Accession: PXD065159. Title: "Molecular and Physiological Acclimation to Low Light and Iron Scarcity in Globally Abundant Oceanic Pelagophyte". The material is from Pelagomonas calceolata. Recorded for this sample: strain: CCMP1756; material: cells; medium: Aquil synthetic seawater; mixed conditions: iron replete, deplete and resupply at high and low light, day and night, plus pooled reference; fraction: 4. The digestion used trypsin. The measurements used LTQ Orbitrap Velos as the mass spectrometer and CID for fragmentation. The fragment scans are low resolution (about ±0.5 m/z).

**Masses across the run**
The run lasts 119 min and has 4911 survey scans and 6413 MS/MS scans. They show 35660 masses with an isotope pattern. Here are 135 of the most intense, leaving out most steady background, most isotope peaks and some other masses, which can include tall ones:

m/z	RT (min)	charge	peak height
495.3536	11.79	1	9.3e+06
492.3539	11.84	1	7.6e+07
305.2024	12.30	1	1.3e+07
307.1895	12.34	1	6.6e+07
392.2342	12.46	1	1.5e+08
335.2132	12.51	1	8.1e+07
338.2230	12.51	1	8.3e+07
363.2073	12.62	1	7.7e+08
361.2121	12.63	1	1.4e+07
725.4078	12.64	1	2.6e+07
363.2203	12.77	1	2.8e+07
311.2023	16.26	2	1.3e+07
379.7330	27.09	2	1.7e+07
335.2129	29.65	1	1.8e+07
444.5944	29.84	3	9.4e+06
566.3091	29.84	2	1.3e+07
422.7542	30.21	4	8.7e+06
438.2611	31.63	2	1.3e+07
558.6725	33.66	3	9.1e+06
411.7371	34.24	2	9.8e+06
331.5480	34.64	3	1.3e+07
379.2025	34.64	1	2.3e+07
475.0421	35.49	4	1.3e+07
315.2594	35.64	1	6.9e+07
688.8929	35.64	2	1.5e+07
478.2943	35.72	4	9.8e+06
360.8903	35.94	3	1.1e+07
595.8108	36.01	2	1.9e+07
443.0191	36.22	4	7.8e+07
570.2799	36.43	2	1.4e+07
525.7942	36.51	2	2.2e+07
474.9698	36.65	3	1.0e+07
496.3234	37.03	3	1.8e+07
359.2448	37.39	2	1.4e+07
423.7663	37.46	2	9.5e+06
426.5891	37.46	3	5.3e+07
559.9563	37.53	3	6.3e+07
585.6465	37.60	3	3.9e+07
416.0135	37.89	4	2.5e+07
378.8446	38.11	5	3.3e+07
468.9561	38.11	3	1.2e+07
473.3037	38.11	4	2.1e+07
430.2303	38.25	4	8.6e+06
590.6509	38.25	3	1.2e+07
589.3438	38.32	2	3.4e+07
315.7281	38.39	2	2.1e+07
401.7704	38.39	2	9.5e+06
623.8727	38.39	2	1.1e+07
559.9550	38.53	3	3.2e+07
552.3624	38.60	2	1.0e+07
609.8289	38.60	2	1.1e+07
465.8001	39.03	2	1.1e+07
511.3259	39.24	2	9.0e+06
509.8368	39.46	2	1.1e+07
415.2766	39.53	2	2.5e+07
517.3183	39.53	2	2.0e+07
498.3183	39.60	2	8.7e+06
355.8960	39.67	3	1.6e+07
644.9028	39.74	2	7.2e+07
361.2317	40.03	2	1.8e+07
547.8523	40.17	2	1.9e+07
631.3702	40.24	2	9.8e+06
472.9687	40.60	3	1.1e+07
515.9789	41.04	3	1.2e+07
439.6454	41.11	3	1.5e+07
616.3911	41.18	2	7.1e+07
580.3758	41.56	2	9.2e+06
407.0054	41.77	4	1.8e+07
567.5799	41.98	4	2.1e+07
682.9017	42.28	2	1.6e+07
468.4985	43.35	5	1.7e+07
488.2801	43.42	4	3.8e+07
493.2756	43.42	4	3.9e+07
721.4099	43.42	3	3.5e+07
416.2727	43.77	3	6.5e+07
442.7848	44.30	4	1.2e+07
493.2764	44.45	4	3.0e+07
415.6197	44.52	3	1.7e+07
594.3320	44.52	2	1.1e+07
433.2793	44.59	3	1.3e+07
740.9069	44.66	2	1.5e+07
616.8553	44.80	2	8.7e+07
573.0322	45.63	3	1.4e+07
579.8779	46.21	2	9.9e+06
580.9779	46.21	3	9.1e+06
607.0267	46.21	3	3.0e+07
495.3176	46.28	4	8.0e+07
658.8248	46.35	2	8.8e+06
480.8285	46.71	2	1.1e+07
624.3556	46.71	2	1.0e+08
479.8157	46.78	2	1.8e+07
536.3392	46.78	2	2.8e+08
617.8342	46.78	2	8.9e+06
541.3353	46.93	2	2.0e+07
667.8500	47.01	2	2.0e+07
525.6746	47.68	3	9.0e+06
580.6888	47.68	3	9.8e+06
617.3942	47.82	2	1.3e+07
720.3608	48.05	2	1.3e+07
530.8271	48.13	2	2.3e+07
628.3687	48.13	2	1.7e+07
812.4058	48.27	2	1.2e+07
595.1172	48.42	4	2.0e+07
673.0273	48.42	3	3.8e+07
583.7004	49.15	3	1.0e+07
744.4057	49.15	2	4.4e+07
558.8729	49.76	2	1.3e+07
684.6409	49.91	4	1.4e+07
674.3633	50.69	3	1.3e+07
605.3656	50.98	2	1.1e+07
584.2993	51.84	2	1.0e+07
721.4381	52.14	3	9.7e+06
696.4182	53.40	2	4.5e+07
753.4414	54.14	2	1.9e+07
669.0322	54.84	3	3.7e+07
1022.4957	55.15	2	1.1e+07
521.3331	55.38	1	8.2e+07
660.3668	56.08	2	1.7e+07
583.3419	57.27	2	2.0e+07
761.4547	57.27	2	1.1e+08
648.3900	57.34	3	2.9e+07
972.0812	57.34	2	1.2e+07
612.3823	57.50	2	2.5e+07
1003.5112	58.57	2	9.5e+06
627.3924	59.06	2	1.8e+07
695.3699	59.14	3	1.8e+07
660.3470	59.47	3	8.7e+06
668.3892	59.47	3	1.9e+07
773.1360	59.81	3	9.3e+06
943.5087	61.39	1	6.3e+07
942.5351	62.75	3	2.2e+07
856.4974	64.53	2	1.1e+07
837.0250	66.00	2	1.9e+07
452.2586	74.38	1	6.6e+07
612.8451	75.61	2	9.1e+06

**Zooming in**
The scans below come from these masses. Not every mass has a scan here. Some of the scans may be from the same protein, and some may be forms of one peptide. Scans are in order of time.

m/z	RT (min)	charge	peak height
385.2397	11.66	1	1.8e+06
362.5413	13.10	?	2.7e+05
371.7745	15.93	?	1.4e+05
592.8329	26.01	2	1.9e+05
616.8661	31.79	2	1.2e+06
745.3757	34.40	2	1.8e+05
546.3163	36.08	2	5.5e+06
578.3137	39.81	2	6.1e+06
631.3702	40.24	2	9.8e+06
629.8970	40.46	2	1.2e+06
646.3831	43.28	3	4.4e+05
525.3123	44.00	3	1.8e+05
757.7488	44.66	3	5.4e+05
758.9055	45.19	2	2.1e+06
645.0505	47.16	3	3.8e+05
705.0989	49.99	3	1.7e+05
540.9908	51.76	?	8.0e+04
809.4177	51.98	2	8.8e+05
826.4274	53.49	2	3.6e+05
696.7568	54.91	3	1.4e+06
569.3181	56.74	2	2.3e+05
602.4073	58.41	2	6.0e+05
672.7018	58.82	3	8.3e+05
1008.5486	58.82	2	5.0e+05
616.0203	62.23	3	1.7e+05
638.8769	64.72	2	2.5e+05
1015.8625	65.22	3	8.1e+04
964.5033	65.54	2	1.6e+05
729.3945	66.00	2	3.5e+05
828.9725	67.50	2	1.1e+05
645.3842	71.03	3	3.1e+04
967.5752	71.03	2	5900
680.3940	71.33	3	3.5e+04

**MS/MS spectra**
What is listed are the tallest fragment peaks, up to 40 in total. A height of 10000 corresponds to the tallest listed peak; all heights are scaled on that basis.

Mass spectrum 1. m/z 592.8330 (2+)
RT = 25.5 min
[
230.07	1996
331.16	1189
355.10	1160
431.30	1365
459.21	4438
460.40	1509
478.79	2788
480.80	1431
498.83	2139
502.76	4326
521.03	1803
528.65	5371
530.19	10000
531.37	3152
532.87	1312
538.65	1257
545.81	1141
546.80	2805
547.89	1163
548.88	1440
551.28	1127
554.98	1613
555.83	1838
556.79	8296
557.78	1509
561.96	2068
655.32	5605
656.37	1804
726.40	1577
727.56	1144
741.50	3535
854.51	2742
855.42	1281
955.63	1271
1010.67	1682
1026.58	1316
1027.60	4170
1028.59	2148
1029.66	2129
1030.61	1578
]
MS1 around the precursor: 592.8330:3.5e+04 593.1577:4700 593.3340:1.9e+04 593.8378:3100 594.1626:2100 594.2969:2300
Possible peptides: {"(+229.16)-TGAAPGGPATR": 0.99}
Protein: Uncharacterized protein (PCAL00307_LOCUS15458, A0A7S4A0K0)
Fragment annotation: 331.16 b1, 431.30 a3, 459.21 b3, 460.40 b3 iso1, 530.19 b4, 531.37 b4 iso1, 655.32 y7, 656.37 y7 iso1, 726.40 y8, 741.50 b7, 854.51 y10, 855.42 y10 iso1, 1010.67 b10

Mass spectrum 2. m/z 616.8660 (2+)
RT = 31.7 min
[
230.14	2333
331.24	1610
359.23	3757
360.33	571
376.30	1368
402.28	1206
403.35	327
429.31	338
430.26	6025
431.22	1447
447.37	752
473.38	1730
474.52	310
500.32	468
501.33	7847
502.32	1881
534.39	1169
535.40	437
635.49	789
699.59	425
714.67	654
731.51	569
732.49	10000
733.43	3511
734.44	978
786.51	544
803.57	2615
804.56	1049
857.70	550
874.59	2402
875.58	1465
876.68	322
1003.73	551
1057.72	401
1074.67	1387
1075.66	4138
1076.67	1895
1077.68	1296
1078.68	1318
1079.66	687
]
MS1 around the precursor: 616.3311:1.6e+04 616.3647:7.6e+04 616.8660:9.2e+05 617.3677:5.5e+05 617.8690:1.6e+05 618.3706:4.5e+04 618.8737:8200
Possible peptides: {"(+229.16)-EAAPTSAK(+229.16)": 0.99}
Protein: FMN hydroxy acid dehydrogenase domain-containing protein (PCAL00307_LOCUS3964, A0A7S3ZN43)
Fragment annotation: 331.24 a1, 359.23 b1, 360.33 b1 iso1, 376.30 y1, 402.28 a2, 430.26 b2, 431.22 b2 iso1, 447.37 y2, 473.38 a3, 501.33 b3, 502.32 b3 iso1, 534.39 y3, 535.40 y3 iso1, 635.49 y4, 699.59 b5, 732.49 y5, 733.43 y5 iso1, 803.57 y6, 804.56 y6 iso1, 874.59 y7, 875.58 y7 iso1

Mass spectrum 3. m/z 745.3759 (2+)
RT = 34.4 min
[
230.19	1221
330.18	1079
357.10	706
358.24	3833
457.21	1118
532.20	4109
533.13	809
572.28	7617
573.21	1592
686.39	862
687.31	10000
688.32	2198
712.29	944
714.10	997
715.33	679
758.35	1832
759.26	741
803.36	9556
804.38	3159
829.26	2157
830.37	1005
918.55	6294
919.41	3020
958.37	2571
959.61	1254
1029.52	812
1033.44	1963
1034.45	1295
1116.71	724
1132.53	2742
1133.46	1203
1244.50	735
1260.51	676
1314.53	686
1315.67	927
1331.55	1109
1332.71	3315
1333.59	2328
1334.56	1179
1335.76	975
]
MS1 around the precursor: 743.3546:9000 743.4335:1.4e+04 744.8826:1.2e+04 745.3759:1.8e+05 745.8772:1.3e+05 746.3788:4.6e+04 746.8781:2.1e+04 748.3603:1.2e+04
Possible peptides: {"(+229.16)-QVDDAAEASAGAR": 0.99}
Protein: Matrin-type domain-containing protein (PECAL_3P26610, A0A8J2STP3)
Fragment annotation: 330.18 a1, 357.10 y4-NH3, 358.24 b1, 457.21 b2, 532.20 y6, 533.13 y6 iso1, 572.28 b3, 573.21 b3 iso1, 687.31 b4, 688.32 b4 iso1, 758.35 b5, 759.26 b5 iso1, 803.36 y9, 804.38 y9 iso1, 829.26 b6, 830.37 b6 iso1, 918.55 y10, 919.41 y10 iso1, 958.37 b7, 1029.52 b8, 1033.44 y11, 1034.45 y11 iso1, 1132.53 y12, 1133.46 y12 iso1, 1244.50 b11, 1315.67 b12

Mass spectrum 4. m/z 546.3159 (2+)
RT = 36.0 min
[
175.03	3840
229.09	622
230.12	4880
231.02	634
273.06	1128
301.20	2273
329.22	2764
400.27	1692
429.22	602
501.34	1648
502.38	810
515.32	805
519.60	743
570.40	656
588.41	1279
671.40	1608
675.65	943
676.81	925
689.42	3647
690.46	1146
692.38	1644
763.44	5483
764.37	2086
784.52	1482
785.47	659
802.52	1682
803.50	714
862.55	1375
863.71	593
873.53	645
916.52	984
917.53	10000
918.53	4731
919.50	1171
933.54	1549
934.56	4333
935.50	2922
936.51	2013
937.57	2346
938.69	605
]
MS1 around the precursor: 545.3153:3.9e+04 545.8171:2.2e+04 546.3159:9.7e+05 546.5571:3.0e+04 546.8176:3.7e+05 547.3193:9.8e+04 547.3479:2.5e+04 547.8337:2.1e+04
Possible peptides: {"(+229.16)-VATSTIDR": 0.99}
Protein: 30S ribosomal protein S20, chloroplastic (PCAL00307_LOCUS271, A0A7S3ZJE4)
Fragment annotation: 175.03 y1, 273.06 y2-NH3, 301.20 a1, 329.22 b1, 400.27 b2, 501.34 b3, 570.40 b4-H2O, 588.41 b4, 671.40 b5-H2O, 689.42 b5, 690.46 b5 iso1, 692.38 y6, 763.44 y7, 764.37 y7 iso1, 784.52 b6-H2O, 785.47 b6-H2O iso1, 802.52 b6, 803.50 b6 iso1, 917.53 b7, 918.53 b7 iso1

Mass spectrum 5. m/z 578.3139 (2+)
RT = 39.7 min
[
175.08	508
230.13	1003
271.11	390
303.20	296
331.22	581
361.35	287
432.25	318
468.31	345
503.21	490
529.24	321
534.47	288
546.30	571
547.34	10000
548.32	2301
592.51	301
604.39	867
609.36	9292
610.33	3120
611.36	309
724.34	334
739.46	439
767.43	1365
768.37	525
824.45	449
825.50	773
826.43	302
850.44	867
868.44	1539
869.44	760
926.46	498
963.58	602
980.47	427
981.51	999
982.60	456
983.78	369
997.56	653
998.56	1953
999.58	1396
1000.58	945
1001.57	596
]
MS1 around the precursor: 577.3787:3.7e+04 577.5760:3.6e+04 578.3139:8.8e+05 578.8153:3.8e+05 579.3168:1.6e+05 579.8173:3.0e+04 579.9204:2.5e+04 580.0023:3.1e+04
Possible peptides: {"(+229.16)-TTDGYTLR": 0.99}
Protein: 40S ribosomal protein S3a (PCAL00307_LOCUS13193, A0A7S4E908)
Fragment annotation: 175.08 y1, 271.11 y2-NH3, 303.20 a1, 331.22 b1, 432.25 b2, 529.24 b3-H2O, 547.34 b3, 548.32 b3 iso1, 604.39 b4, 609.36 y5, 610.33 y5 iso1, 724.34 y6, 739.46 a5, 767.43 b5, 768.37 b5 iso1, 825.50 y7, 826.43 y7 iso1, 850.44 b6-H2O, 868.44 b6, 869.44 b6 iso1, 963.58 b7-H2O, 981.51 b7, 982.60 b7 iso1

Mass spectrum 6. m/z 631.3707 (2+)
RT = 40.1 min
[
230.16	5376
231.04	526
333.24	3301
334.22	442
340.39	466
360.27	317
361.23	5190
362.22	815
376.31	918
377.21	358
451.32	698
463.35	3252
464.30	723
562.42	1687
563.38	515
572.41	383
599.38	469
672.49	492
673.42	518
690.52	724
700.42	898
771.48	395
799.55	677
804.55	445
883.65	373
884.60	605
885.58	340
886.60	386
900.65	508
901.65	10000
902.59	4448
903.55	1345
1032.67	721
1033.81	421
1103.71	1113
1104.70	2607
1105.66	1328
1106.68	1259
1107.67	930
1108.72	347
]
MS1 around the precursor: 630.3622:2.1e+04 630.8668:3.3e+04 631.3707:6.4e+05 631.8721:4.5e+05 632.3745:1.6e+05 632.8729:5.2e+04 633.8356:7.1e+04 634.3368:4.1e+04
Possible peptides: {"(+229.16)-MPNQVSK(+229.16)": 0.99}
Protein: 40S ribosomal protein S3a (PCAL00307_LOCUS13193, A0A7S4E908)
Fragment annotation: 333.24 a1, 361.23 b1, 362.22 b1 iso1, 376.31 y1, 451.32 y6++, 463.35 y2, 464.30 y2 iso1, 562.42 y3, 563.38 y3 iso1, 572.41 b3, 673.42 y4-NH3, 690.52 y4, 700.42 b4, 771.48 a5, 799.55 b5, 804.55 y5, 883.65 y6-H2O, 884.60 y6-NH3, 885.58 y6-NH3 iso1, 886.60 b6, 901.65 y6, 902.59 y6 iso1

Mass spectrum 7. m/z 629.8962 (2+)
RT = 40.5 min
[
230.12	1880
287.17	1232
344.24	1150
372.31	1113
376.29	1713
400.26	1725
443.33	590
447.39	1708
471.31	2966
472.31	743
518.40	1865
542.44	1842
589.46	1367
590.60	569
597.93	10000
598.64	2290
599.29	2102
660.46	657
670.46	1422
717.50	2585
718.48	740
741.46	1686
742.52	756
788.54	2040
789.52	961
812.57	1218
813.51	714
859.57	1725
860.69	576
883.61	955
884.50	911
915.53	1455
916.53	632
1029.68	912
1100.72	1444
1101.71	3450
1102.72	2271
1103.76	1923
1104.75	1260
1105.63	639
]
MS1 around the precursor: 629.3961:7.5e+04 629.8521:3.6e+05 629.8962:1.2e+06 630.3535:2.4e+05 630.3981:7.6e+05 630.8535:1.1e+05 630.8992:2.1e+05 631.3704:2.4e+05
Possible peptides: {"(+229.16)-GLAAGAAAAK(+229.16)": 0.99}
Protein: NADP-dependent oxidoreductase domain-containing protein (PCAL00307_LOCUS19820, A0A7S4ECS4)
Fragment annotation: 287.17 b1, 372.31 a2, 376.29 y1, 400.26 b2, 443.33 a3, 447.39 y2, 471.31 b3, 472.31 b3 iso1, 518.40 y3, 542.44 b4, 589.46 y4, 590.60 y4 iso1, 599.29 b5, 660.46 y5, 670.46 b6, 717.50 y6, 718.48 y6 iso1, 741.46 b7, 742.52 b7 iso1, 788.54 y7, 789.52 y7 iso1, 812.57 b8, 813.51 b8 iso1, 859.57 y8, 860.69 y8 iso1, 883.61 b9

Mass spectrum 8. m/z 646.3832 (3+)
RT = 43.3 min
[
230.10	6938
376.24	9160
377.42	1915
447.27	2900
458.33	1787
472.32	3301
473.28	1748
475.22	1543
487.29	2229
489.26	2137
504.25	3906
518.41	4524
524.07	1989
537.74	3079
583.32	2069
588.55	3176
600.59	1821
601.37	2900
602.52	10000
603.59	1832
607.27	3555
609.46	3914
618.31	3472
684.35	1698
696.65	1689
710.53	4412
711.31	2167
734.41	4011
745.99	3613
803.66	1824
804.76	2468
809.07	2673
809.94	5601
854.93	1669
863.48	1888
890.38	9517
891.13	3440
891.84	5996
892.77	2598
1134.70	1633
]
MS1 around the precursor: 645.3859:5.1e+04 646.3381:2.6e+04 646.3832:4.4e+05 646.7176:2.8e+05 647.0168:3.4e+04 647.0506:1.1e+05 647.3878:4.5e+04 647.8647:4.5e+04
Possible peptides: {"(+229.16)-VK(+229.16)VGTMESEAAK(+229.16)": 0.99}
Protein: CCHC-type domain-containing protein (PECAL_1P31440, A0A8J2WUY9)
Fragment annotation: 376.24 y1, 377.42 y1 iso1, 447.27 y2, 472.32 b5++, 518.41 y3, 537.74 b6++, 602.52 b7++, 710.53 b9++, 734.41 y5, 745.99 b10++, 804.76 y11++, 863.48 y6

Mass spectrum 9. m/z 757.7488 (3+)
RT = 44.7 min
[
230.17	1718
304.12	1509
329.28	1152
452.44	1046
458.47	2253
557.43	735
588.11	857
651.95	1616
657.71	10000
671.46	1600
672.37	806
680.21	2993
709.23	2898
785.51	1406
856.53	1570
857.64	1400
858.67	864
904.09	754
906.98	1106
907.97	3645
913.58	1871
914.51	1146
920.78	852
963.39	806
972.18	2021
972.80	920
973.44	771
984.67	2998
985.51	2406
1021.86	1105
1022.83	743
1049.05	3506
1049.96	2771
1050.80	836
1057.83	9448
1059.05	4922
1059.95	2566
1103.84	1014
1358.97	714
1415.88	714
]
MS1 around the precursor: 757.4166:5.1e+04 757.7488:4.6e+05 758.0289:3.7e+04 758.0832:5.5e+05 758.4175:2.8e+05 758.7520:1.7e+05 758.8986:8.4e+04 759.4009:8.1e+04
Possible peptides: {"(+229.16)-VEVNNAGPSAAELK(+229.16)EER": 0.99}
Protein: FMN hydroxy acid dehydrogenase domain-containing protein (PCAL00307_LOCUS3964, A0A7S3ZN43)
Fragment annotation: 304.12 y2, 329.28 b1, 452.44 y5++, 458.47 b2, 557.43 b3, 588.11 y8++, 671.46 b4, 672.37 b4 iso1, 680.21 y10++, 785.51 b5, 856.53 b6, 907.97 y15++, 913.58 b7, 914.51 b7 iso1, 972.18 y16++, 984.67 b15++, 1049.05 b16++, 1103.84 y7, 1358.97 y10, 1415.88 y11

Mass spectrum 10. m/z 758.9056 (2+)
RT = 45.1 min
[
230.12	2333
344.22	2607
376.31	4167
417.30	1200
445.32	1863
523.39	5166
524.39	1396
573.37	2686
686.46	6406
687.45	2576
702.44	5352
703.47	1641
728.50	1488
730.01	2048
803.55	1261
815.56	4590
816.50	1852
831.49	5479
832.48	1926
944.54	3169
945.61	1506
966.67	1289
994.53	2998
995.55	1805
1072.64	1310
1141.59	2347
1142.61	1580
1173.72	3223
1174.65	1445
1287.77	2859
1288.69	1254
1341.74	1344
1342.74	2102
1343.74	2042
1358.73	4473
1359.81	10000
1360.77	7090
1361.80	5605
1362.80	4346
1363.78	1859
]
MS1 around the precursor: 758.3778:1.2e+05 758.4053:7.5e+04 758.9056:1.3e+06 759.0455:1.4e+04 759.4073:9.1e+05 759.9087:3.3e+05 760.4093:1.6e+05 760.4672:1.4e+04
Possible peptides: {"(+229.16)-NTQEEYFK(+229.16)": 0.99}
Protein: ATP synthase F0 subunit 8 (atp8, A0A7U0KSF8)
Fragment annotation: 344.22 b1, 376.31 y1, 417.30 a2, 445.32 b2, 523.39 y2, 524.39 y2 iso1, 573.37 b3, 686.46 y3, 687.45 y3 iso1, 702.44 b4, 703.47 b4 iso1, 815.56 y4, 816.50 y4 iso1, 831.49 b5, 832.48 b5 iso1, 944.54 y5, 945.61 y5 iso1, 994.53 b6, 995.55 b6 iso1, 1072.64 y6, 1141.59 b7, 1142.61 b7 iso1, 1173.72 y7, 1174.65 y7 iso1

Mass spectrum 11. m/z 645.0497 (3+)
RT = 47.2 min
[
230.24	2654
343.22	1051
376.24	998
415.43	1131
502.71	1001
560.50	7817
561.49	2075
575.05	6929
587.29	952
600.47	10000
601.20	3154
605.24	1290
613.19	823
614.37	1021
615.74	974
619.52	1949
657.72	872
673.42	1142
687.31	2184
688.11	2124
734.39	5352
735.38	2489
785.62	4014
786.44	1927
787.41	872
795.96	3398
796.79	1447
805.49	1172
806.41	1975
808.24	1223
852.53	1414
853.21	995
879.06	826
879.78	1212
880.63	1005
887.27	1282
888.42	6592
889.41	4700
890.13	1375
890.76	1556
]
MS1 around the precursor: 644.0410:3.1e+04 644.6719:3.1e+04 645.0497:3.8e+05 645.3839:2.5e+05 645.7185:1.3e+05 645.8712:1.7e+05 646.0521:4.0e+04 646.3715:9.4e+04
Possible peptides: {"(+229.16)-LFEDGK(+229.16)PQPSK(+229.16)": 0.99}
Protein: Uncharacterized protein (PCAL00307_LOCUS15458, A0A7S4A0K0)
Fragment annotation: 560.50 y3, 561.49 y3 iso1, 575.05 b6++, 600.47 y7++, 619.52 b3, 734.39 b4, 735.38 b4 iso1, 785.62 y5, 786.44 y5 iso1, 795.96 y10++

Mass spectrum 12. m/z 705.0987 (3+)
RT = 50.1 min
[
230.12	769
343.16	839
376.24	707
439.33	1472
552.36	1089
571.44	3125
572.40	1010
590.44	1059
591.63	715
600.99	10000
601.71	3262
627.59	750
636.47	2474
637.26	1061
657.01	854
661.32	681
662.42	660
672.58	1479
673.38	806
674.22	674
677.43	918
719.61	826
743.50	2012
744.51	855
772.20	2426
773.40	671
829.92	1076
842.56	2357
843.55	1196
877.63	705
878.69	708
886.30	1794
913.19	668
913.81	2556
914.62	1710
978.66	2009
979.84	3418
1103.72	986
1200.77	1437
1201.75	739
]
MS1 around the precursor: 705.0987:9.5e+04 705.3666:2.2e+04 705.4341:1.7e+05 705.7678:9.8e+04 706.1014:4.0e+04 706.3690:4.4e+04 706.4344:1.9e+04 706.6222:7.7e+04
Possible peptides: {"(+229.16)-LLDTAVAPPESGK(+229.16)K(+229.16)": 0.99}
Protein: PsbP C-terminal domain-containing protein (PECAL_3P12560, A0A8J2X277)
Fragment annotation: 343.16 b1, 376.24 y1, 439.33 y4++ or b2-NH3, 552.36 y6++, 571.44 b3, 572.40 b3 iso1, 600.99 y7++, 627.59 y8-H2O++, 636.47 y8++, 672.58 b4, 673.38 b4 iso1, 743.50 b5, 744.51 b5 iso1, 772.20 y11++, 829.92 y12++, 842.56 b6, 843.55 b6 iso1, 877.63 y4, 886.30 y13++, 1103.72 y6, 1200.77 y7, 1201.75 y7 iso1

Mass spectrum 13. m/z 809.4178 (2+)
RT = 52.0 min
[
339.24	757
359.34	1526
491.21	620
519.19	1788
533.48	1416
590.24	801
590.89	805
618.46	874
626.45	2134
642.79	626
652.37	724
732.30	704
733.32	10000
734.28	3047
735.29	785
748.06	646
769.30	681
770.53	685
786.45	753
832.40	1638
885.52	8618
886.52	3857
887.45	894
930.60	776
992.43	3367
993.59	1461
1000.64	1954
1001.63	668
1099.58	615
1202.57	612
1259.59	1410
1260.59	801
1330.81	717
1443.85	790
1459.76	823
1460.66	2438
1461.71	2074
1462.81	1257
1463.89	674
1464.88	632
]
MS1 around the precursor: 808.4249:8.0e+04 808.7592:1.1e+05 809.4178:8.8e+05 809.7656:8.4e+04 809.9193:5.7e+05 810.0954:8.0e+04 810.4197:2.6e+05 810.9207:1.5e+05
Possible peptides: {"(+229.16)-EC(+57.02)VDVC(+57.02)PIQIR": 0.99}
Protein: S1 motif domain-containing protein (PECAL_5P09460, A0A8J2ST02)
Fragment annotation: 359.34 b1, 491.21 a2, 519.19 b2, 590.24 a3, 618.46 b3, 626.45 y5, 733.32 b4, 734.28 b4 iso1, 769.30 y6-NH3, 786.45 y6, 832.40 b5, 885.52 y7, 886.52 y7 iso1, 992.43 b6, 993.59 b6 iso1, 1000.64 y8, 1001.63 y8 iso1, 1099.58 y9, 1202.57 b8, 1259.59 y10, 1260.59 y10 iso1, 1330.81 b9, 1443.85 b10

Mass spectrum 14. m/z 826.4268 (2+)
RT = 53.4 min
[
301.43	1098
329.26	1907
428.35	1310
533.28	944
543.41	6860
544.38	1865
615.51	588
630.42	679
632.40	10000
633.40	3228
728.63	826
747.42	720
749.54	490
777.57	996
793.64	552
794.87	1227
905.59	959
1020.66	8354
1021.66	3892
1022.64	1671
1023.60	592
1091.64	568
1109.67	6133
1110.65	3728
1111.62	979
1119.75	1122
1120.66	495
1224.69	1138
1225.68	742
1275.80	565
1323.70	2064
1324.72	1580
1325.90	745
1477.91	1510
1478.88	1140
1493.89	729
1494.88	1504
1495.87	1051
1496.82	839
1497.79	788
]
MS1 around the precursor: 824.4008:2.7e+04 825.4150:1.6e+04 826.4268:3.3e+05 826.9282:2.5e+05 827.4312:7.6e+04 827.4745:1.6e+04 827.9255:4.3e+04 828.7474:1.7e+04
Possible peptides: {"(+229.16)-VVDSFQDVGVSDR": 0.99}
Protein: succinate dehydrogenase (PCAL00307_LOCUS13414, A0A7S3ZYC3)
Fragment annotation: 301.43 a1, 329.26 b1, 428.35 b2, 533.28 y5, 543.41 b3, 544.38 b3 iso1, 615.51 y6-NH3, 630.42 b4, 632.40 y6, 633.40 y6 iso1, 747.42 y7, 749.54 a5, 777.57 b5, 905.59 b6, 1020.66 b7, 1021.66 b7 iso1, 1022.64 y9, 1023.60 y9 iso1, 1091.64 y10-H2O, 1109.67 y10, 1110.65 y10 iso1, 1119.75 b8, 1120.66 b8 iso1, 1224.69 y11, 1225.68 y11 iso1, 1275.80 b10, 1323.70 y12, 1324.72 y12 iso1, 1477.91 b12, 1478.88 b12 iso1

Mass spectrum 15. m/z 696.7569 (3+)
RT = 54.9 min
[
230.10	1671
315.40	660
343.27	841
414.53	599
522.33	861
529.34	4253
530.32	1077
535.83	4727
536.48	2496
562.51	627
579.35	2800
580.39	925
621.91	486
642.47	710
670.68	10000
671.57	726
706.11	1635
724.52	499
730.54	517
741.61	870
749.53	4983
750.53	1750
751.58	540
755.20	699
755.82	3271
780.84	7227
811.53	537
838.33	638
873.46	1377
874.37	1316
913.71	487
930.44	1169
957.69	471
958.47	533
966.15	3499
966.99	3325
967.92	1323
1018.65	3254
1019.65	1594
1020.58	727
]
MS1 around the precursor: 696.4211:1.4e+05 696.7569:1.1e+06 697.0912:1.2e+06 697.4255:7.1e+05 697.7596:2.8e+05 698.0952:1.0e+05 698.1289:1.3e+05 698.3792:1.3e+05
Possible peptides: {"(+229.16)-IADIAK(+229.16)PGDAVPPLPR": 0.99}
Protein: succinate dehydrogenase (PCAL00307_LOCUS13414, A0A7S3ZYC3)
Fragment annotation: 315.40 a1, 343.27 b1, 529.34 b3, 530.32 b3 iso1, 535.83 b6++, 579.35 y5, 580.39 y5 iso1, 642.47 b4, 670.68 b9++, 706.11 b10++, 749.53 y7, 750.53 y7 iso1, 755.82 b11++, 780.84 y13++, 838.33 y14++, 873.46 y15++, 957.69 b15++, 1018.65 y10, 1019.65 y10 iso1

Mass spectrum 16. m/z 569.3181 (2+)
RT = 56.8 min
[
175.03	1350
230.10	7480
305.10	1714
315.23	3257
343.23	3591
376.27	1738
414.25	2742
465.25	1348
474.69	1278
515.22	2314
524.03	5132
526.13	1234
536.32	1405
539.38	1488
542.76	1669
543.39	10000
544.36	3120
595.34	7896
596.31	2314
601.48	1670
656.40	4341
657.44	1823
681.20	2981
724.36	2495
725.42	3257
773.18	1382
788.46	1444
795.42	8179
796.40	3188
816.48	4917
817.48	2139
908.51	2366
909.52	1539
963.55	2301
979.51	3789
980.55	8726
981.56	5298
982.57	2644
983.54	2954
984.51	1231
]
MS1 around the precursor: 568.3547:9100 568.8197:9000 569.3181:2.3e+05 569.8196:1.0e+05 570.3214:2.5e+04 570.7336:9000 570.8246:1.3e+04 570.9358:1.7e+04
Possible peptides: {"(+229.16)-IAELC(+57.02)FR": 0.95}
Protein: EF-hand domain-containing protein (PCAL00307_LOCUS12960, A0A6S8VE44)
Fragment annotation: 175.03 y1, 305.10 y2-NH3, 315.23 a1, 343.23 b1, 414.25 b2, 465.25 y3-NH3, 515.22 a3, 543.39 b3, 544.36 b3 iso1, 595.34 y4, 596.31 y4 iso1, 656.40 b4, 657.44 b4 iso1, 724.36 y5, 788.46 a5, 795.42 y6, 796.40 y6 iso1, 816.48 b5, 817.48 b5 iso1, 963.55 b6

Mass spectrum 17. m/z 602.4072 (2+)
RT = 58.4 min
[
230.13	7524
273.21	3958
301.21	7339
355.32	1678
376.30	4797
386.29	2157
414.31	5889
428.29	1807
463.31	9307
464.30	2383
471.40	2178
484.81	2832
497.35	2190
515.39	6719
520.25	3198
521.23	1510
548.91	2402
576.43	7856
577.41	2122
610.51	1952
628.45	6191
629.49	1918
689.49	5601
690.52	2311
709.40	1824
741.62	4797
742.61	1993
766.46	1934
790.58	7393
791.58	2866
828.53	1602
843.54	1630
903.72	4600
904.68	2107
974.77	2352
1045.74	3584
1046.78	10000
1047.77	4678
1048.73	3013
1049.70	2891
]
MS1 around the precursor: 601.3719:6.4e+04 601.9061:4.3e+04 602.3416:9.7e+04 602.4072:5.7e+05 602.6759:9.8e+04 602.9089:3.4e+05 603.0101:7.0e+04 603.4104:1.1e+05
Possible peptides: {"(+229.16)-ALTLLSK(+229.16)": 0.99}
Protein: FMN hydroxy acid dehydrogenase domain-containing protein (PCAL00307_LOCUS3964, A0A7S3ZN43)
Fragment annotation: 273.21 a1, 301.21 b1, 376.30 y1, 386.29 a2, 414.31 b2, 463.31 y2, 464.30 y2 iso1, 497.35 b3-H2O, 515.39 b3, 576.43 y3, 577.41 y3 iso1, 610.51 b4-H2O, 628.45 b4, 629.49 b4 iso1, 689.49 y4, 690.52 y4 iso1, 741.62 b5, 742.61 b5 iso1, 790.58 y5, 791.58 y5 iso1, 828.53 b6, 903.72 y6, 904.68 y6 iso1

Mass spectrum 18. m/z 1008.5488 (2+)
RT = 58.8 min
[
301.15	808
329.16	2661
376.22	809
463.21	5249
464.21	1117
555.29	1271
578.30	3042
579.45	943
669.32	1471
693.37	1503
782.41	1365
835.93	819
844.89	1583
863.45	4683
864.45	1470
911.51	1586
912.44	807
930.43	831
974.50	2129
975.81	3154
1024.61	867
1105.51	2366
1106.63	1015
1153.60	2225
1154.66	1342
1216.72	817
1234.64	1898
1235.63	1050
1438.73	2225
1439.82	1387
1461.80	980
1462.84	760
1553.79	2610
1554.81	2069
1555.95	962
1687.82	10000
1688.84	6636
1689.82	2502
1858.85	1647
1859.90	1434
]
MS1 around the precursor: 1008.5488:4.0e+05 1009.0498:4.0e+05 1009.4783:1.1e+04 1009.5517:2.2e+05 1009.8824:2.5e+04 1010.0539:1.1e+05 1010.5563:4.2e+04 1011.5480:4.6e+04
Possible peptides: {"(+229.16)-VPENIEIEGLDDSK(+229.16)": 0.99}
Protein: Ammonium transporter (PCAL00307_LOCUS5543, A0A7S4E4R3)
Fragment annotation: 301.15 a1, 329.16 b1, 376.22 y1, 463.21 y2, 464.21 y2 iso1, 555.29 b3, 578.30 y3, 579.45 y3 iso1, 669.32 b4, 693.37 y4, 782.41 b5, 844.89 y13++, 863.45 y6, 864.45 y6 iso1, 911.51 b6, 912.44 b6 iso1, 974.50 y7-H2O, 1024.61 b7, 1105.51 y8, 1106.63 y8 iso1, 1153.60 b8, 1154.66 b8 iso1, 1234.64 y9, 1235.63 y9 iso1, 1438.73 b11, 1439.82 b11 iso1, 1461.80 y11, 1462.84 y11 iso1, 1553.79 b12, 1554.81 b12 iso1, 1687.82 y13, 1688.84 y13 iso1

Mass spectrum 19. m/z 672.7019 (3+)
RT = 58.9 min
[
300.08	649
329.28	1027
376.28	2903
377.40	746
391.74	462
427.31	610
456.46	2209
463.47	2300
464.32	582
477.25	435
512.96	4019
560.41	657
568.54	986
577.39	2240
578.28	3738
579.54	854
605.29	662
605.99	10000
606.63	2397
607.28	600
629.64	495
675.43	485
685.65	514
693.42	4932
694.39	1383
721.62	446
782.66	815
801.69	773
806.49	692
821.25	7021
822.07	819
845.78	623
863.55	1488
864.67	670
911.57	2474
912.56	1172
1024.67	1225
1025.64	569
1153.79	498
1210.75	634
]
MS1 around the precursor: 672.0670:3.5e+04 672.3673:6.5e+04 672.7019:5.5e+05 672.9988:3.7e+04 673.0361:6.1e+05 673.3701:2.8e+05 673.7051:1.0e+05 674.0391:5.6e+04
Same neutral mass as scan 18, in a different charge state and at about the same time. The peaks in common include that scan's b6, b7, b8, y1, y2, y3, y4 and y6.
Possible peptides: {"(+229.16)-VPENIEIEGLDDSK(+229.16)": 0.99}
Protein: Ammonium transporter (PCAL00307_LOCUS5543, A0A7S4E4R3)
Fragment annotation: 329.28 b1, 376.28 y1, 377.40 y1 iso1, 391.74 b5++, 456.46 b6++, 463.47 y2, 464.32 y2 iso1, 512.96 b7++, 560.41 y3-H2O, 568.54 b8-H2O++, 577.39 b8++, 578.28 y3, 605.99 b9++, 675.43 y4-H2O, 693.42 y4, 694.39 y4 iso1, 782.66 b5, 806.49 y5, 821.25 b13++, 863.55 y6, 864.67 y6 iso1, 911.57 b6, 912.56 b6 iso1, 1024.67 b7, 1025.64 b7 iso1, 1153.79 b8, 1210.75 b9

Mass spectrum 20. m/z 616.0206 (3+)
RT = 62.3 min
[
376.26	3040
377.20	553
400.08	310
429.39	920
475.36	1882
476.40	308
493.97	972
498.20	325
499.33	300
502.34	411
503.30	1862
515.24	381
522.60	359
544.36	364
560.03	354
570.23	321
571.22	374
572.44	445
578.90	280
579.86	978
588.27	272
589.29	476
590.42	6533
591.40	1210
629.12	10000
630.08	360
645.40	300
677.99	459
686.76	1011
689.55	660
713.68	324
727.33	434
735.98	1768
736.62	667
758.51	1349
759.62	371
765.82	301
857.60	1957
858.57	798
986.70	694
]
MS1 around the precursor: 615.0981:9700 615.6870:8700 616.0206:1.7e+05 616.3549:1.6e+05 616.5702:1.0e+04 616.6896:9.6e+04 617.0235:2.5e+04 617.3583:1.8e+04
Possible peptides: {"(+229.16)-WQTLVEGNVDVK(+229.16)": 0.99}
Protein: 40S ribosomal protein S3a (PCAL00307_LOCUS13193, A0A7S4E908)
Fragment annotation: 376.26 y1, 377.20 y1 iso1, 429.39 b5++, 475.36 y2, 476.40 y2 iso1, 493.97 b6++, 544.36 b2, 572.44 y3-H2O, 590.42 y3, 591.40 y3 iso1, 629.12 b9++, 645.40 b3, 686.76 b10++, 689.55 y4, 735.98 b11++, 758.51 b4, 759.62 b4 iso1, 857.60 b5, 858.57 b5 iso1, 986.70 b6

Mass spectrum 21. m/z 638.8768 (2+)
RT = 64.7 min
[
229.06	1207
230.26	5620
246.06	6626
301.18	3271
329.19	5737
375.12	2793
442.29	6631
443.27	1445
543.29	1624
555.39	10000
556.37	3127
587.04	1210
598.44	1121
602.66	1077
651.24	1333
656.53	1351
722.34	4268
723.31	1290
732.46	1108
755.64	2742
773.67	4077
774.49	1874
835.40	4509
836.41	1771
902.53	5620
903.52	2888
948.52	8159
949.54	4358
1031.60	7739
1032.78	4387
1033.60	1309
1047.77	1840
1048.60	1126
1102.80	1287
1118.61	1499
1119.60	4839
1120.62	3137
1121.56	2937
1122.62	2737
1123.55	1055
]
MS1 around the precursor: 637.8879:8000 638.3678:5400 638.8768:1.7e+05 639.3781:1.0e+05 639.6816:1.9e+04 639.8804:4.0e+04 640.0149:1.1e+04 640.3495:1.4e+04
Possible peptides: {"(+229.16)-VLLAFEEAR": 0.99}
Protein: GrpE protein homolog (PCAL00307_LOCUS4355, A0A7S3ZNJ8)
Fragment annotation: 229.06 y2-NH3, 246.06 y2, 301.18 a1, 329.19 b1, 375.12 y3, 442.29 b2, 443.27 b2 iso1, 555.39 b3, 556.37 b3 iso1, 598.44 a4, 651.24 y5, 722.34 y6, 723.31 y6 iso1, 835.40 y7, 836.41 y7 iso1, 902.53 b6, 903.52 b6 iso1, 948.52 y8, 949.54 y8 iso1, 1031.60 b7, 1032.78 b7 iso1

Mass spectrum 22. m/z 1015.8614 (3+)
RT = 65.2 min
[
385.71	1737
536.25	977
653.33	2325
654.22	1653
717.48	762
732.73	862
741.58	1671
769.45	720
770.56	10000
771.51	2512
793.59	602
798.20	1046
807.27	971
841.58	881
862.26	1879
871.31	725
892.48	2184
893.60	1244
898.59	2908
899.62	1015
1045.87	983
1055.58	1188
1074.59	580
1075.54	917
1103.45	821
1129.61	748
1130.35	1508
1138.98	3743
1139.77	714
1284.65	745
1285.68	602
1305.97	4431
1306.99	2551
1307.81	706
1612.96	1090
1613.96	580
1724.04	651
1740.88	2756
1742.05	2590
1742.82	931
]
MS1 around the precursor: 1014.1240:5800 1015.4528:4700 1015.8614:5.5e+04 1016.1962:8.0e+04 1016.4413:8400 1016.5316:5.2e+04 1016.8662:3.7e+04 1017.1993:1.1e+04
Possible peptides: {"(+229.16)-QNSSFVYDNGTGLQPYFGAPPSK(+229.16)I": 0.90}
Protein: FMN hydroxy acid dehydrogenase domain-containing protein (PCAL00307_LOCUS3964, A0A7S3ZN43)
Fragment annotation: 385.71 y5++, 653.33 y10++, 717.48 y11++, 741.58 b12-H2O++, 770.56 y5, 771.51 y5 iso1, 798.20 b13-H2O++, 807.27 b13++, 841.58 y6, 862.26 b14-H2O++, 871.31 b14++, 892.48 b6, 893.60 b6 iso1, 898.59 y7, 899.62 y7 iso1, 1045.87 y8, 1055.58 b7, 1074.59 b17++, 1103.45 b18++, 1129.61 b19-H2O++, 1138.98 b19++, 1284.65 b9, 1285.68 b9 iso1, 1305.97 y10, 1306.99 y10 iso1, 1612.96 b13, 1613.96 b13 iso1, 1740.88 b14, 1742.05 b14 iso1

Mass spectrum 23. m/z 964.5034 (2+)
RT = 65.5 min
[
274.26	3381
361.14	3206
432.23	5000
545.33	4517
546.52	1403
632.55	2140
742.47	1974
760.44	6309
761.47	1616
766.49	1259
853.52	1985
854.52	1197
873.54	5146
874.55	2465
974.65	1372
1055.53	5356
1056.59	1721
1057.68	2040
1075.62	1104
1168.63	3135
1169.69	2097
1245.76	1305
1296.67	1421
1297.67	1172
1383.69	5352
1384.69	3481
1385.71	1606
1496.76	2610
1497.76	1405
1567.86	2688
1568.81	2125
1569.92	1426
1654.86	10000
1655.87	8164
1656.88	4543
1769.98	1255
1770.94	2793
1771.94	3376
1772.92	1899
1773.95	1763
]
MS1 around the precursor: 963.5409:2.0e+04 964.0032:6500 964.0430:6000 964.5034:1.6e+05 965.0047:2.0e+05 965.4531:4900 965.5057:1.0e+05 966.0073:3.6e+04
Possible peptides: {"(+229.16)-MALSQLTTSTFEDVR": 0.99}
Protein: FMN hydroxy acid dehydrogenase domain-containing protein (PCAL00307_LOCUS3964, A0A7S3ZN43)
Fragment annotation: 274.26 y2, 361.14 b1, 432.23 b2, 545.33 b3, 546.52 b3 iso1, 632.55 b4, 742.47 b5-H2O, 760.44 b5, 761.47 b5 iso1, 766.49 y6, 853.52 y7, 854.52 y7 iso1, 873.54 b6, 874.55 b6 iso1, 974.65 b7, 1055.53 y9, 1056.59 y9 iso1, 1057.68 b8-H2O, 1075.62 b8, 1168.63 y10, 1169.69 y10 iso1, 1245.76 b10-H2O, 1296.67 y11, 1297.67 y11 iso1, 1383.69 y12, 1384.69 y12 iso1, 1496.76 y13, 1497.76 y13 iso1, 1567.86 y14, 1568.81 y14 iso1, 1654.86 b13, 1655.87 b13 iso1

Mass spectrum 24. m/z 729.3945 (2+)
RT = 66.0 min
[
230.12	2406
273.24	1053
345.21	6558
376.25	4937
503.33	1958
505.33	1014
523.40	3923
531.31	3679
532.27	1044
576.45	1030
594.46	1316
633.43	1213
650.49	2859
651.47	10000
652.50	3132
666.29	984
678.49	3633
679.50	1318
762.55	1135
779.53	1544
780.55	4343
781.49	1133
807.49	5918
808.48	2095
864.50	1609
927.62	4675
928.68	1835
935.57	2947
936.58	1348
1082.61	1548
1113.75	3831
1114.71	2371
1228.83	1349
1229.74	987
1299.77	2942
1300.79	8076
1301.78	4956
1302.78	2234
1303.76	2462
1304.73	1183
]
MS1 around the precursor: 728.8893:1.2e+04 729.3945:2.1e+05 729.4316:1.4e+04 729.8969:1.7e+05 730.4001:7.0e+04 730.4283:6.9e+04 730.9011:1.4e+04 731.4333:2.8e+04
Possible peptides: {"(+229.16)-DWFEGAFK(+229.16)": 0.99}
Protein: Ubiquitin-activating enzyme E1 C-terminal domain-containing protein (PECAL_6P04390, A0A8J2X3C7)
Fragment annotation: 345.21 b1, 376.25 y1, 503.33 a2, 505.33 y2-H2O, 523.40 y2, 531.31 b2, 532.27 b2 iso1, 576.45 y3-H2O, 594.46 y3, 650.49 a3, 651.47 y4, 652.50 y4 iso1, 678.49 b3, 679.50 b3 iso1, 762.55 y5-H2O, 779.53 a4, 780.55 y5, 781.49 y5 iso1, 807.49 b4, 808.48 b4 iso1, 864.50 b5, 927.62 y6, 928.68 y6 iso1, 935.57 b6, 936.58 b6 iso1, 1082.61 b7, 1113.75 y7, 1114.71 y7 iso1

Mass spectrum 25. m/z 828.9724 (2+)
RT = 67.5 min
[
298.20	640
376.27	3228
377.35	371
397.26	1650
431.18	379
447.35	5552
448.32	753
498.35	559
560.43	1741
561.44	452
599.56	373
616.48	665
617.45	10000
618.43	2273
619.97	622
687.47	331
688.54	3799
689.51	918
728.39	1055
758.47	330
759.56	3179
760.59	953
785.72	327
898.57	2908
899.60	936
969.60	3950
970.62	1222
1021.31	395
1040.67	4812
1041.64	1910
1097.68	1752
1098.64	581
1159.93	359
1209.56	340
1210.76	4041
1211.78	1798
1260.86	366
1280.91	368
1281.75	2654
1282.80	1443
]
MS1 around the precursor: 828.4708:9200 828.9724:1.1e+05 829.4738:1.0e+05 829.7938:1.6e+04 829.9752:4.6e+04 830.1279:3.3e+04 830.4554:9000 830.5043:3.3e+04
Possible peptides: {"(+42.01)-AALVTDDVAAAGIAK(+229.16)": 0.99}
Protein: SET domain-containing protein (PECAL_5P08890, A0A8J2X2N8)
Fragment annotation: 298.20 b3, 376.27 y1, 377.35 y1 iso1, 397.26 b4, 447.35 y2, 448.32 y2 iso1, 498.35 b5, 560.43 y3, 561.44 y3 iso1, 599.56 y4-H2O, 617.45 y4, 618.43 y4 iso1, 688.54 y5, 689.51 y5 iso1, 728.39 b7, 759.56 y6, 760.59 y6 iso1, 898.57 b9, 899.60 b9 iso1, 969.60 b10, 970.62 b10 iso1, 1040.67 b11, 1041.64 b11 iso1, 1097.68 b12, 1098.64 b12 iso1, 1210.76 b13, 1211.78 b13 iso1, 1260.86 y11, 1281.75 b14, 1282.80 b14 iso1

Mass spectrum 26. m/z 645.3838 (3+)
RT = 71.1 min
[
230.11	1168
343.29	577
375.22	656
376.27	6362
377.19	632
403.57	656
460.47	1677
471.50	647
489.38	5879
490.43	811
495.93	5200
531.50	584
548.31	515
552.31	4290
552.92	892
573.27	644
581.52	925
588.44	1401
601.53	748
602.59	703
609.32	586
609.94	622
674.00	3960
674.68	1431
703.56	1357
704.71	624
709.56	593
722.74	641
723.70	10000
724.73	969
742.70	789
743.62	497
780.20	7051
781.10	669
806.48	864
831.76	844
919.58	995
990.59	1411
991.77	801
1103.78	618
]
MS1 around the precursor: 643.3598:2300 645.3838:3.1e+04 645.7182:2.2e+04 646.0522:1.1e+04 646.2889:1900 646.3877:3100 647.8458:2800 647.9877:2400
Possible peptides: {"(+229.16)-NAEYVLALQDVLK(+229.16)": 0.99}
Protein: EF-hand domain-containing protein (PCAL00307_LOCUS12960, A0A6S8VE44)
Fragment annotation: 376.27 y1, 377.19 y1 iso1, 460.47 b6++, 471.50 y2-H2O, 489.38 y2, 490.43 y2 iso1, 495.93 b7++, 552.31 b8++, 588.44 y3, 674.00 b10++, 703.56 y4, 704.71 y4 iso1, 723.70 b11++, 780.20 b12++, 806.48 b5, 831.76 y5, 919.58 b6, 990.59 b7, 991.77 b7 iso1, 1103.78 b8

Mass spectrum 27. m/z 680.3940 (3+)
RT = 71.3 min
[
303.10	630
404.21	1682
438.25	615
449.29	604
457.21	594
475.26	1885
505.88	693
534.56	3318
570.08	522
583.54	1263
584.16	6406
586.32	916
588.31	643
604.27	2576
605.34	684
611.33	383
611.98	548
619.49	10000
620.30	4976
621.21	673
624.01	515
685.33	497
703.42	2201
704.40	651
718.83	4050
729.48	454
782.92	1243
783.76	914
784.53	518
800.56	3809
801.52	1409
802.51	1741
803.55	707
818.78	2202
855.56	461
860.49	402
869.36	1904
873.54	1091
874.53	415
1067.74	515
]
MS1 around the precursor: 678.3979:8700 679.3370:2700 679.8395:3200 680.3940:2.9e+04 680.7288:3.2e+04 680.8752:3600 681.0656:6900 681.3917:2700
Possible peptides: {"(+229.16)-AISDIAPLGVAVVEATQR": 0.99}
Protein: Sec1 family domain-containing protein 2 (PCAL00307_LOCUS660, A0A7S3ZJS5)
Fragment annotation: 404.21 y3, 457.21 y4-H2O, 475.26 y4, 534.56 b9++, 584.16 b10++, 586.32 y5-H2O, 604.27 y5, 605.34 y5 iso1, 619.49 b11++, 685.33 y6-H2O, 703.42 y6, 704.40 y6 iso1, 718.83 b13++, 729.48 b5, 782.92 b14++, 800.56 b6, 801.52 b6 iso1, 802.51 y7, 803.55 y7 iso1, 818.78 b15++, 855.56 y8-H2O, 869.36 b16++, 873.54 y8, 874.53 y8 iso1, 1067.74 b9

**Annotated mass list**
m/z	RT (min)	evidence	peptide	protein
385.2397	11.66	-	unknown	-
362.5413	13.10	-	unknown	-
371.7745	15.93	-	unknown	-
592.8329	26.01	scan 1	(+229.16)-TGAAPGGPATR	Uncharacterized protein (A0A7S4A0K0)
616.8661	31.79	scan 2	(+229.16)-EAAPTSAK(+229.16)	FMN hydroxy acid dehydrogenase domain-containing protein (A0A7S3ZN43)
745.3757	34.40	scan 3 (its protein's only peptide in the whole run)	(+229.16)-QVDDAAEASAGAR	Matrin-type domain-containing protein (A0A8J2STP3) (rests on one peptide)
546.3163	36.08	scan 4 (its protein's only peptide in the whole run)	(+229.16)-VATSTIDR	30S ribosomal protein S20, chloroplastic (A0A7S3ZJE4) (rests on one peptide)
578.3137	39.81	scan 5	(+229.16)-TTDGYTLR	40S ribosomal protein S3a (A0A7S4E908)
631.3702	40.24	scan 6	(+229.16)-MPNQVSK(+229.16)	40S ribosomal protein S3a (A0A7S4E908)
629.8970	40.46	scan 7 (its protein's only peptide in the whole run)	(+229.16)-GLAAGAAAAK(+229.16)	NADP-dependent oxidoreductase domain-containing protein (A0A7S4ECS4) (rests on one peptide)
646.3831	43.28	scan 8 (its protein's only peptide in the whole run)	(+229.16)-VK(+229.16)VGTMESEAAK(+229.16)	CCHC-type domain-containing protein (A0A8J2WUY9) (rests on one peptide)
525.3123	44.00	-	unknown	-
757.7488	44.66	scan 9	(+229.16)-VEVNNAGPSAAELK(+229.16)EER	FMN hydroxy acid dehydrogenase domain-containing protein (A0A7S3ZN43)
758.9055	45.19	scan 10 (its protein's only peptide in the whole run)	(+229.16)-NTQEEYFK(+229.16)	atp8 (rests on one peptide)
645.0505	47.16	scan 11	(+229.16)-LFEDGK(+229.16)PQPSK(+229.16)	Uncharacterized protein (A0A7S4A0K0)
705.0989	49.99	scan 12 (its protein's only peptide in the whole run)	(+229.16)-LLDTAVAPPESGK(+229.16)K(+229.16)	PsbP C-terminal domain-containing protein (A0A8J2X277) (rests on one peptide)
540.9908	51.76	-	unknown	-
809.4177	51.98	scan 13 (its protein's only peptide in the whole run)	(+229.16)-EC(+57.02)VDVC(+57.02)PIQIR	S1 motif domain-containing protein (A0A8J2ST02) (rests on one peptide)
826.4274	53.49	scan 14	(+229.16)-VVDSFQDVGVSDR	succinate dehydrogenase (A0A7S3ZYC3)
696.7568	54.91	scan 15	(+229.16)-IADIAK(+229.16)PGDAVPPLPR	succinate dehydrogenase (A0A7S3ZYC3)
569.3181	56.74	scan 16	(+229.16)-IAELC(+57.02)FR	EF-hand domain-containing protein (A0A6S8VE44)
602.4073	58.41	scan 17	(+229.16)-ALTLLSK(+229.16)	FMN hydroxy acid dehydrogenase domain-containing protein (A0A7S3ZN43)
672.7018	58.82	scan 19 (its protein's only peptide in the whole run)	(+229.16)-VPENIEIEGLDDSK(+229.16)	Ammonium transporter (A0A7S4E4R3) (rests on one peptide)
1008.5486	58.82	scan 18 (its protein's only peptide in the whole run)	(+229.16)-VPENIEIEGLDDSK(+229.16)	Ammonium transporter (A0A7S4E4R3) (rests on one peptide)
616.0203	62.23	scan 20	(+229.16)-WQTLVEGNVDVK(+229.16)	40S ribosomal protein S3a (A0A7S4E908)
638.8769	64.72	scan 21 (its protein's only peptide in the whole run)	(+229.16)-VLLAFEEAR	GrpE protein homolog (A0A7S3ZNJ8) (rests on one peptide)
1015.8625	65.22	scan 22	(+229.16)-QNSSFVYDNGTGLQPYFGAPPSK(+229.16)I	FMN hydroxy acid dehydrogenase domain-containing protein (A0A7S3ZN43)
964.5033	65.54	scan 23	(+229.16)-MALSQLTTSTFEDVR	FMN hydroxy acid dehydrogenase domain-containing protein (A0A7S3ZN43)
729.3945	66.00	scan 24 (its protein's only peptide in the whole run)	(+229.16)-DWFEGAFK(+229.16)	Ubiquitin-activating enzyme E1 C-terminal domain-containing protein (A0A8J2X3C7) (rests on one peptide)
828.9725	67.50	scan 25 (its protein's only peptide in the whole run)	(+42.01)-AALVTDDVAAAGIAK(+229.16)	SET domain-containing protein (A0A8J2X2N8) (rests on one peptide)
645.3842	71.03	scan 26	(+229.16)-NAEYVLALQDVLK(+229.16)	EF-hand domain-containing protein (A0A6S8VE44)
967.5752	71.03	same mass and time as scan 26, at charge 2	(+229.16)-NAEYVLALQDVLK(+229.16)	EF-hand domain-containing protein (A0A6S8VE44)
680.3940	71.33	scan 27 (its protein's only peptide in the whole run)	(+229.16)-AISDIAPLGVAVVEATQR	Sec1 family domain-containing protein 2 (A0A7S3ZJS5) (rests on one peptide)

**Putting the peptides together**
- Scans 1 and 11: 2 peptides of Uncharacterized protein (PCAL00307_LOCUS15458, A0A7S4A0K0). These scans cover residues 250-260 and 458-468 of its 486 residues.
- Scans 2, 9, 17, 22 and 23: 5 peptides of FMN hydroxy acid dehydrogenase domain-containing protein (PCAL00307_LOCUS3964, A0A7S3ZN43). These scans cover residues 33-49, 206-228, 450-456 and 485-508 of its 508 residues.
- Scans 5, 6 and 20: 3 peptides of 40S ribosomal protein S3a (PCAL00307_LOCUS13193, A0A7S4E908). These scans cover residues 143-162 and 172-178 of its 293 residues.
- Scans 14 and 15: 2 peptides of succinate dehydrogenase (PCAL00307_LOCUS13414, A0A7S3ZYC3). These scans cover residues 477-492 and 548-560 of its 653 residues.
- Scans 16 and 26: 2 peptides of EF-hand domain-containing protein (PCAL00307_LOCUS12960, A0A6S8VE44). These scans cover residues 137-143 and 153-165 of its 415 residues.